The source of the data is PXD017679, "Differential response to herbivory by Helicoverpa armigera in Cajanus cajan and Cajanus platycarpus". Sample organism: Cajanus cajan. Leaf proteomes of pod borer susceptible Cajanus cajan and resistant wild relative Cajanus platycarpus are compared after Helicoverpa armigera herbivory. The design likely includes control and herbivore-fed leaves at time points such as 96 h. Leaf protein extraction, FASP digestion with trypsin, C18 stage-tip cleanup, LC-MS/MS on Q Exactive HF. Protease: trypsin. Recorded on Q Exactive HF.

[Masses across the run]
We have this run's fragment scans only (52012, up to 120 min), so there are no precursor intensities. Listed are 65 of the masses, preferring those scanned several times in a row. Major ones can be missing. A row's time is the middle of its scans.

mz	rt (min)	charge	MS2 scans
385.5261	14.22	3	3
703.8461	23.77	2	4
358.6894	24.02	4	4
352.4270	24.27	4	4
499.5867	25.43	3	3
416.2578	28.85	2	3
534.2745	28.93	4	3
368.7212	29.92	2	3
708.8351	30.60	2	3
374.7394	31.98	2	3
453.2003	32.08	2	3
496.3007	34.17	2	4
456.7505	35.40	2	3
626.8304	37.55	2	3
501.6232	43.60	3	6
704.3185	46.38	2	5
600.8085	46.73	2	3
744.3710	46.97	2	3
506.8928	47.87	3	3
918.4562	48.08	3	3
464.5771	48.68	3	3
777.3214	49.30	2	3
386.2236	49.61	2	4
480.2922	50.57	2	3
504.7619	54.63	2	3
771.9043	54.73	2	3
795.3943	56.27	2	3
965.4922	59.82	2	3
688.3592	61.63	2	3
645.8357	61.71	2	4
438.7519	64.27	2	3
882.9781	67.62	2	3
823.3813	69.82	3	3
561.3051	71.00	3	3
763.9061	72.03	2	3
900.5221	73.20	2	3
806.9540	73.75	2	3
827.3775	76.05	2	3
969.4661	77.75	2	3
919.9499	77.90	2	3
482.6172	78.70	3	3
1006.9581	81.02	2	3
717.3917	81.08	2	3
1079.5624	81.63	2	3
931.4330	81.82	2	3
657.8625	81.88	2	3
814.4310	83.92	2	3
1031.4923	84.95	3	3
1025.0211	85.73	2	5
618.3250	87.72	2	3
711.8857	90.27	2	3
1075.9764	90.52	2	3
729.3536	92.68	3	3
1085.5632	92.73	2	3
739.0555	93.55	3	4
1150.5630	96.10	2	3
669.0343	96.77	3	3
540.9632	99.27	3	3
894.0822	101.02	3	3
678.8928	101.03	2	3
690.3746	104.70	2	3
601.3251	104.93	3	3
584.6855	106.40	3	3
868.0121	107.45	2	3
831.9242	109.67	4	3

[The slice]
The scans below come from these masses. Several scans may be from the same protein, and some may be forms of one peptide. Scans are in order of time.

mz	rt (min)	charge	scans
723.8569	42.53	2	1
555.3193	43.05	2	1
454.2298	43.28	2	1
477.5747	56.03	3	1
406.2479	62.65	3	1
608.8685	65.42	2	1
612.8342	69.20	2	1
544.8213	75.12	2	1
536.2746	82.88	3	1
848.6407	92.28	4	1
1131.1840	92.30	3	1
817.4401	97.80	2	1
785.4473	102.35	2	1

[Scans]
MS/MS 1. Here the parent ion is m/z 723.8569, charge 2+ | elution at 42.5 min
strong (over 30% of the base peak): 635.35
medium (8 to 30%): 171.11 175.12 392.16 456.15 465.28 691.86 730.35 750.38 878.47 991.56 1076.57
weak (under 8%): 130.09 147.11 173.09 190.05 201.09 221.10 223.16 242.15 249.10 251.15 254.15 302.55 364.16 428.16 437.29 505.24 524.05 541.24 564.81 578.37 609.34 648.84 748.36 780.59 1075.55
Leading candidate: [+42.0106]-M[+15.9949]EHIKDPSIYR
Probability: 0.99
Peaks accounted for: y1 (175.12); b1 (190.05); internal HI-CO (223.16); internal HI (251.15); b3-CH4SO (392.16); a3 (428.16); b3 (456.15); b4-CH4SO (505.24); y9++ (564.81); y5 (635.35); precursor-CH4SO++ (691.86); b6-CH4SO (748.36); y6 (750.38); y7 (878.47); y8 (991.56)

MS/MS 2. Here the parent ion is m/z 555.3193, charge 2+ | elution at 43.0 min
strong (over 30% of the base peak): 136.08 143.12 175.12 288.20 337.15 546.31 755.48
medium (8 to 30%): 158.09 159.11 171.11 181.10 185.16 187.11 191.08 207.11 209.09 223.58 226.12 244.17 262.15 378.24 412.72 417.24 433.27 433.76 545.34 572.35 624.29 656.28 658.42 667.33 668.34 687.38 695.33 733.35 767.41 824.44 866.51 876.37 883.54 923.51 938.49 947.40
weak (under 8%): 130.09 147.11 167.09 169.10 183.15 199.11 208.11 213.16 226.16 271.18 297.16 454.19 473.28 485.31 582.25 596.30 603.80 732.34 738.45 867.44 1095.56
Leading candidate: EPQPLKELR
Probability: 0.99
Peaks accounted for: y1-NH3 (158.09); y1 (175.12); a2 (199.11); b2-H2O (209.09); internal PQ (226.12); y2-NH3 (271.18); y2 (288.20); b3-H2O (337.15); y6++ (378.24); y3 (417.24); y7-H2O++ (433.27); y7-NH3++ (433.76); y4 (545.34); precursor-H2O++ (546.31); y5 (658.42); y6-NH3 (738.45); y6 (755.48); y7-NH3 (866.51); y7 (883.54)

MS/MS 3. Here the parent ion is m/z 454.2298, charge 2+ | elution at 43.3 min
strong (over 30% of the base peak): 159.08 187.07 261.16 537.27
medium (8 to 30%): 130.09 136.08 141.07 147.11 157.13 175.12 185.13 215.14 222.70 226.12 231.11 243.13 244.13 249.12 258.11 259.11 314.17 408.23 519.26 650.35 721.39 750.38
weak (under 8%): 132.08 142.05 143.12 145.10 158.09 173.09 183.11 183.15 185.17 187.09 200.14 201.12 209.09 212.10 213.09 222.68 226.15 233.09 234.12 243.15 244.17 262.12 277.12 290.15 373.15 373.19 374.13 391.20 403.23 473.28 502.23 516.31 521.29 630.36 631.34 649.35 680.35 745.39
Leading candidate: DAAIEFNK
Probability: 0.99
Peaks accounted for: y1-NH3 (130.09); y1 (147.11); internal AI-CO (157.13); a2 (159.08); internal AI (185.13); b2 (187.07); internal IE-CO (215.14); internal FN-CO (234.12); internal IE (243.13); y2-H2O (243.15); y2-NH3 (244.13); internal EF-CO (249.12); b3 (258.11); internal EF-H2O (259.11); y2 (261.16); internal FN (262.12); internal EF (277.12); internal AIE (314.17); y3-NH3 (391.20); y3 (408.23); y4-H2O (519.26); y4 (537.27); y5 (650.35); y6 (721.39)

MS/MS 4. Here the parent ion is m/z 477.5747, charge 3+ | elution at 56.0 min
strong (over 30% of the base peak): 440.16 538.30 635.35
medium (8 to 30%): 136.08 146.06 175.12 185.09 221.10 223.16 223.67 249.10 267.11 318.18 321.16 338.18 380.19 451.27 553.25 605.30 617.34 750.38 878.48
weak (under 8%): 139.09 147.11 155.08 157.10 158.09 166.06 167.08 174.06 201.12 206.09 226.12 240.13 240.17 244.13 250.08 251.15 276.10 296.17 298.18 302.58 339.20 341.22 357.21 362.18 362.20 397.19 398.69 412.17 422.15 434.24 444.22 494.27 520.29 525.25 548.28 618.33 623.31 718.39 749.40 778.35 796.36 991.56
Compared with scan 1, this peptide measures about 16.00 Da lighter. Recurring here: scan 1's y1, y5, y6, y7 and y8. Moved by the same mass: scan 1's b1 to 174.06, b3 to 440.16.
Leading candidate: [+42.0106]-MEHIKDPSIYR
Probability: 0.99
Peaks accounted for: imm(Y) (136.08); a1 (146.06); internal PS-CO (157.10); y1-NH3 (158.09); internal PS-H2O (167.08); b1 (174.06); y1 (175.12); internal PS (185.09); internal SI (201.12); internal HI-CO (223.16); internal KD (244.13); internal EH-H2O (249.10); internal HI (251.15); internal EH (267.11); internal PSI (298.18); y5++ (318.18); y2-NH3 (321.16); y2 (338.18); internal IKD (357.21); internal EHI-H2O (362.18); internal EHI (380.19); b6++ (398.69); a3 (412.17); b3-H2O (422.15); y3-NH3 (434.24); b3 (440.16); y3 (451.27); internal HIKD (494.27); y4-H2O (520.29); a4 (525.25); y4 (538.30); b4 (553.25); y5-H2O (617.34); y5-NH3 (618.33); y5 (635.35); y6 (750.38); b6-H2O (778.35); b6 (796.36); y7 (878.48); y8 (991.56)

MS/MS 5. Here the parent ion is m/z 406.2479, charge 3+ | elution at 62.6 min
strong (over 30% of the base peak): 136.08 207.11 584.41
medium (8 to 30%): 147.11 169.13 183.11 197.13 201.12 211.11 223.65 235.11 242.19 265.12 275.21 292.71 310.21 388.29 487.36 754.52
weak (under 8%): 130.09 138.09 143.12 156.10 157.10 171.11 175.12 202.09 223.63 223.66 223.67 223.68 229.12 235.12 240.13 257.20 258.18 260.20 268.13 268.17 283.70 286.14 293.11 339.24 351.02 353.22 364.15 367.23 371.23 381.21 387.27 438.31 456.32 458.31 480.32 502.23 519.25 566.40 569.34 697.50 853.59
Leading candidate: AYEVGLPVIKK
Probability: 0.99
Peaks accounted for: y1-NH3 (130.09); imm(Y) (136.08); internal GL-CO (143.12); y1 (147.11); internal VG (157.10); internal PV-CO (169.13); internal GL (171.11); internal PV (197.13); internal EV-CO (201.12); a2 (207.11); internal EV-H2O (211.11); internal EV (229.12); b2 (235.11); internal IK (242.19); y2-H2O (257.20); y2-NH3 (258.18); internal YE-CO (265.12); internal EVG-H2O (268.13); internal GLP (268.17); y2 (275.21); internal EVG (286.14); y5++ (292.71); internal YE (293.11); internal LPV (310.21); b3 (364.15); internal VGLP (367.23); y3 (388.29); internal PVIK (438.31); y4 (487.36); b5-H2O (502.23); y5 (584.41); y6 (697.50); y7 (754.52); y8 (853.59)

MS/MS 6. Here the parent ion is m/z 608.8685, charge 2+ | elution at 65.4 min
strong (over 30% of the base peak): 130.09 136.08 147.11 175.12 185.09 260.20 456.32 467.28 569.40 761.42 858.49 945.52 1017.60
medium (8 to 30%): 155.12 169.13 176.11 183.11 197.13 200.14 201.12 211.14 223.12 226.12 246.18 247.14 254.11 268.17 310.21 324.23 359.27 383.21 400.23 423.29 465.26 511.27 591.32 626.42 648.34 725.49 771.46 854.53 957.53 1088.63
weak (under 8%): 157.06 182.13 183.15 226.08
Leading candidate: KAYEVGLPVIK
Probability: 0.99
Peaks accounted for: y1-NH3 (130.09); imm(Y) (136.08); y1 (147.11); internal PV-CO (169.13); b2-H2O (182.13); b2-NH3 (183.11); internal LP-CO (183.15); internal PV (197.13); b2 (200.14); internal LP (211.14); y2 (260.20); internal GLP (268.17); internal LPV (310.21); y3 (359.27); internal LPVI (423.29); y4 (456.32); y5 (569.40); b5 (591.32); y6 (626.42); b6 (648.34); y7 (725.49); b7 (761.42); y8 (854.53); b9 (957.53); y9 (1017.60); y10 (1088.63)

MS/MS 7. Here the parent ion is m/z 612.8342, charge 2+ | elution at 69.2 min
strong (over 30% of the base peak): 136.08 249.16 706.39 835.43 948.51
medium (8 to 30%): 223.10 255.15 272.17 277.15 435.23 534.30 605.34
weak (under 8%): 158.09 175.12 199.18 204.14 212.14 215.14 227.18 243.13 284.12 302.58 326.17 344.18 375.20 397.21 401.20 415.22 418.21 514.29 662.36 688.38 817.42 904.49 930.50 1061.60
Leading candidate: YILETAVYPR
Probability: 0.99
Peaks accounted for: imm(Y) (136.08); y1-NH3 (158.09); y1 (175.12); internal IL-CO (199.18); internal LE-CO (215.14); internal IL (227.18); internal LE (243.13); a2 (249.16); y2-NH3 (255.15); y2 (272.17); b2 (277.15); internal LET-H2O (326.17); internal LET (344.18); internal ETAV (401.20); internal LETA (415.22); y3-NH3 (418.21); y3 (435.23); y4 (534.30); y5 (605.34); y6-H2O (688.38); y6 (706.39); y7-H2O (817.42); y7 (835.43); y8-H2O (930.50); y8 (948.51); y9 (1061.60)

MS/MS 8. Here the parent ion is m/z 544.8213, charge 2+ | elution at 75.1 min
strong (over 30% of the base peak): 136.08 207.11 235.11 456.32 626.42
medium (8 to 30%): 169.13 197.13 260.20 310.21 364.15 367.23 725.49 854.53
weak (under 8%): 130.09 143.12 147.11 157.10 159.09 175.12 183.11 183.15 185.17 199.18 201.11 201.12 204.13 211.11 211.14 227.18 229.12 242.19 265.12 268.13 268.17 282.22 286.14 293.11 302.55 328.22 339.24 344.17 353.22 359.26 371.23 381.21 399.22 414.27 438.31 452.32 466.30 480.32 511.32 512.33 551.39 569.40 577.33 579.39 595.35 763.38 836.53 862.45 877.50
Against scan 5, the neutral mass is about 128.09 Da lighter. Shared peaks include scan 5's b2, b3 and y1. Moved by the same mass: scan 5's y3 to 260.20 (y2 here), y4 to 359.26 (y3 here), y5 to 456.32 (y4 here), y6 to 569.40 (y5 here), y7 to 626.42 (y6 here).
Leading candidate: AYEVGLPVIK
Probability: 0.99
Peaks accounted for: y1-NH3 (130.09); imm(Y) (136.08); y1 (147.11); internal VG (157.10); internal PV-CO (169.13); internal LP-CO (183.15); internal PV (197.13); internal EV-CO (201.12); a2 (207.11); internal EV-H2O (211.11); internal LP (211.14); internal EV (229.12); b2 (235.11); y2-H2O (242.19); y2 (260.20); internal YE-CO (265.12); internal EVG-H2O (268.13); internal GLP (268.17); internal EVG (286.14); internal YE (293.11); internal LPV (310.21); y3 (359.26); b3 (364.15); internal VGLP (367.23); internal EVGL (399.22); y4-H2O (438.31); y4 (456.32); y5 (569.40); y6 (626.42); y7 (725.49); y8-H2O (836.53); y8 (854.53)

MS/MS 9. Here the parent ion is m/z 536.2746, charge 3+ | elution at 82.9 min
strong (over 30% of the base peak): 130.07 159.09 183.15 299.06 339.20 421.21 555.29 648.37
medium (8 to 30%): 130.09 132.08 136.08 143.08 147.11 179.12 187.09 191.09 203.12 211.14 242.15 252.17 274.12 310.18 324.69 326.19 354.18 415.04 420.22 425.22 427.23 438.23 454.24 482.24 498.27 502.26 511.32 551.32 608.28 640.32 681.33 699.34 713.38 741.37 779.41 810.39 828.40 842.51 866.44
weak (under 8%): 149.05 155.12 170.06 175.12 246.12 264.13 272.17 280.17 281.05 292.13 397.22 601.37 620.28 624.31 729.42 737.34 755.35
Leading candidate: MVPVAGWSMPIQYK
Probability: 0.75
Other contenders: something else, 0.25
Peaks accounted for: y1-NH3 (130.09); imm(Y) (136.08); y1 (147.11); imm(W) (159.09); internal PI-CO (183.15); a2 (203.12); internal PI (211.14); internal IQ (242.15); internal WS-CO (246.12); internal QY-CO (264.13); internal WS (274.12); internal QY (292.13); y2 (310.18); y5++ (324.69); internal PIQ (339.20); y3-H2O (420.22); y3-NH3 (421.21); b4 (427.23); y3 (438.23); b5 (498.27); internal PIQY (502.26); y4 (551.32); b6 (555.29); y11++ (640.32); y5 (648.37); a7 (713.38); b7 (741.37); y6 (779.41); b8-H2O (810.39); b8 (828.40); y7 (866.44)

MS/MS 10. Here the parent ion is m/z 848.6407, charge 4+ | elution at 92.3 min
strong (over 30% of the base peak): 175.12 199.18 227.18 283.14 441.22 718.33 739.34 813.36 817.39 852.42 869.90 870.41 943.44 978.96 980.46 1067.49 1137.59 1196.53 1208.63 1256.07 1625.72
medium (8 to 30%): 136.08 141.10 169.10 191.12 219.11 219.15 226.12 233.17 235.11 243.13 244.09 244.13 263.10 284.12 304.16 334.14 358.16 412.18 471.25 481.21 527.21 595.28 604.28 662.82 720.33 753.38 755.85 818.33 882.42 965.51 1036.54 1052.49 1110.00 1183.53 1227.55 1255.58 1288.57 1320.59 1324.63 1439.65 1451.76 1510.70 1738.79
Leading candidate: LLEDPANEGSFDFAFIDADKESYVNYHER
Probability: 0.99
Peaks accounted for: imm(Y) (136.08); internal PA-CO (141.10); internal PA (169.10); y1 (175.12); internal FA-CO (191.12); a2 (199.18); internal FA (219.11); b2 (227.18); internal SF (235.11); internal LE (243.13); internal NE (244.09); internal DK (244.13); internal FD (263.10); internal PAN (283.14); internal DPA (284.12); y2 (304.16); internal DFA (334.14); internal LED (358.16); internal PANE (412.18); y3 (441.22); b4 (471.25); internal FDFA (481.21); y4 (604.28); y10++ (662.82); y5 (718.33); y11++ (720.33); b7 (753.38); y12++ (755.85); y13++ (813.36); y6 (817.39); y14++ (869.90); y14++ isotope (870.41); b8 (882.42); y15++ (943.44); y16++ (978.96); y7 (980.46); y17++ (1052.49); y8 (1067.49); y18++ (1110.00); y19++ (1183.53); y9 (1196.53); y21++ (1255.58); b12 (1288.57); y10 (1324.63); y11 (1439.65); y12 (1510.70); y13 (1625.72); y14 (1738.79)
Looks chimeric with: FVSGVATALLGSGEFSR (2+, m/z 849.45): y5 (595.28); y7 (739.34); y8 (852.42); y9 (965.51); y10 (1036.54); y11 (1137.59); y12 (1208.63)

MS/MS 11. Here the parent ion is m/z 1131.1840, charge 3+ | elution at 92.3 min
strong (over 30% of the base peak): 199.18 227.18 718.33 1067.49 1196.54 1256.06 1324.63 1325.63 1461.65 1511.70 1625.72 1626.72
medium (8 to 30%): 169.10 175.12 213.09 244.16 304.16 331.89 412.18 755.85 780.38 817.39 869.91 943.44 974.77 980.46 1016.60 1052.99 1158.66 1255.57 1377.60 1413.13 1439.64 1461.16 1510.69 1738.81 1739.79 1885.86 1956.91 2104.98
Same neutral mass as scan 10, at another charge and at about the same time. The peaks in common include that scan's y11, y12, y12++, y13, y14, y14++, y15++ and y21++.
Leading candidate: LLEDPANEGSFDFAFIDADKESYVNYHER
Probability: 0.99
Peaks accounted for: internal PA (169.10); y1 (175.12); a2 (199.18); internal DP (213.09); b2 (227.18); y2 (304.16); internal PANE (412.18); y5 (718.33); y12++ (755.85); y6 (817.39); y14++ (869.91); y15++ (943.44); y7 (980.46); y8 (1067.49); y9 (1196.54); y21++ (1255.57); y21++ isotope (1256.06); y10 (1324.63); y10 isotope (1325.63); y11 (1439.64); y25++ (1461.16); y12 (1510.69); y12 isotope (1511.70); y13 (1625.72); y13 isotope (1626.72); y14 (1738.81); y16 (1956.91)

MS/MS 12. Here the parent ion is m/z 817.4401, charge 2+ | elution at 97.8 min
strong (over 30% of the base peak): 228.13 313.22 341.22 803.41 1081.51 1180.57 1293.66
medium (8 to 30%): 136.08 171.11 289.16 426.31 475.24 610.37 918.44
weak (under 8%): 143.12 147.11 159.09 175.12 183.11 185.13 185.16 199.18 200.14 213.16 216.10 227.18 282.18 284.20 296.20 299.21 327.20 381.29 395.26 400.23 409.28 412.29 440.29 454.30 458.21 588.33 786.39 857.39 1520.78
Leading candidate: IGGLLVYDNTLWGGR
Probability: 0.99
Peaks accounted for: imm(Y) (136.08); a2 (143.12); imm(W) (159.09); b2 (171.11); y1 (175.12); internal LV-CO (185.16); internal LL-CO (199.18); a3 (200.14); internal LV (213.16); internal NT (216.10); internal LL (227.18); b3 (228.13); internal GLL (284.20); y3 (289.16); a4 (313.22); b4 (341.22); a5 (426.31); b5 (454.30); y4-NH3 (458.21); y4 (475.24); y5 (588.33); y7-NH3 (786.39); y7 (803.41); y8 (918.44); y9 (1081.51); y10 (1180.57); y11 (1293.66); y14 (1520.78)

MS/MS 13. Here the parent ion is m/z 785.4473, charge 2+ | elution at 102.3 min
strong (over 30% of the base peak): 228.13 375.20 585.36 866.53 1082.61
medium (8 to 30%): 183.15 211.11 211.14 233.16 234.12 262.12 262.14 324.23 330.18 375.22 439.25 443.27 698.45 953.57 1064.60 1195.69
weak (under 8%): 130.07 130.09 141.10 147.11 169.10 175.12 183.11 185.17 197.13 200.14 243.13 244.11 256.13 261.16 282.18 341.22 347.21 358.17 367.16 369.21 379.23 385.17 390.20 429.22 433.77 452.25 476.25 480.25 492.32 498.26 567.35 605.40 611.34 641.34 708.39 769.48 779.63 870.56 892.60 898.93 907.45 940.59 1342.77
Leading candidate: INFIESPALPILDK
Probability: 0.99
Peaks accounted for: y1-NH3 (130.09); internal PA-CO (141.10); y1 (147.11); internal PA (169.10); internal LP-CO (183.15); a2 (200.14); b2-NH3 (211.11); internal LP (211.14); b2 (228.13); internal FI-CO (233.16); internal NF-CO (234.12); internal IE (243.13); internal SPA (256.13); internal FI (261.16); internal NF (262.12); y2 (262.14); internal PAL (282.18); internal LPI (324.23); a3 (347.21); b3-NH3 (358.17); internal SPAL (369.21); b3 (375.20); y3 (375.22); internal PALP (379.23); internal ESPA (385.17); internal FIE (390.20); y8++ (433.77); internal PILD (439.25); internal PALPI (492.32); y5-H2O (567.35); y5 (585.36); internal PALPIL (605.40); y6 (698.45); y7 (769.48); y8 (866.53); y9 (953.57); y10-H2O (1064.60); y10 (1082.61); y12 (1342.77)

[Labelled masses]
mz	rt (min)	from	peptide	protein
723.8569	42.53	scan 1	[+42.0106]-M[+15.9949]EHIKDPSIYR	Caffeoyl-CoA O-methyltransferase At4g26220 family (A0A151RGJ5)
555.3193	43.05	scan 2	EPQPLKELR	Caffeoyl-CoA O-methyltransferase At4g26220 family (A0A151RGJ5)
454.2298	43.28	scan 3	DAAIEFNK	Caffeoyl-CoA O-methyltransferase At4g26220 family (A0A151RGJ5)
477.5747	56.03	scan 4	[+42.0106]-MEHIKDPSIYR	Caffeoyl-CoA O-methyltransferase At4g26220 family (A0A151RGJ5)
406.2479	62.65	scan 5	AYEVGLPVIKK	Caffeoyl-CoA O-methyltransferase At4g26220 family (A0A151RGJ5)
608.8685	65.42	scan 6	KAYEVGLPVIK	Caffeoyl-CoA O-methyltransferase At4g26220 family (A0A151RGJ5)
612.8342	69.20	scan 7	YILETAVYPR	Caffeoyl-CoA O-methyltransferase At4g26220 family (A0A151RGJ5)
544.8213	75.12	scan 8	AYEVGLPVIK	Caffeoyl-CoA O-methyltransferase At4g26220 family (A0A151RGJ5)
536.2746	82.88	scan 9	MVPVAGWSMPIQYK (uncertain)	-
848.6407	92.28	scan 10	LLEDPANEGSFDFAFIDADKESYVNYHER	Caffeoyl-CoA O-methyltransferase At4g26220 family (A0A151RGJ5)
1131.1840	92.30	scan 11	LLEDPANEGSFDFAFIDADKESYVNYHER	Caffeoyl-CoA O-methyltransferase At4g26220 family (A0A151RGJ5)
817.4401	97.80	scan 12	IGGLLVYDNTLWGGR	Caffeoyl-CoA O-methyltransferase At4g26220 family (A0A151RGJ5)
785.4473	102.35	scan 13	INFIESPALPILDK	Caffeoyl-CoA O-methyltransferase At4g26220 family (A0A151RGJ5)

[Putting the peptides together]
- Scans 1, 2, 3, 4, 5, 6, 7, 8, 10, 11, 12 and 13: 10 peptides of Caffeoyl-CoA O-methyltransferase At4g26220 family (KK1_036852, A0A151RGJ5). These scans cover residues 1-11, 24-42, 107-118, 125-167, 174-188 and 205-212 of its 238 residues.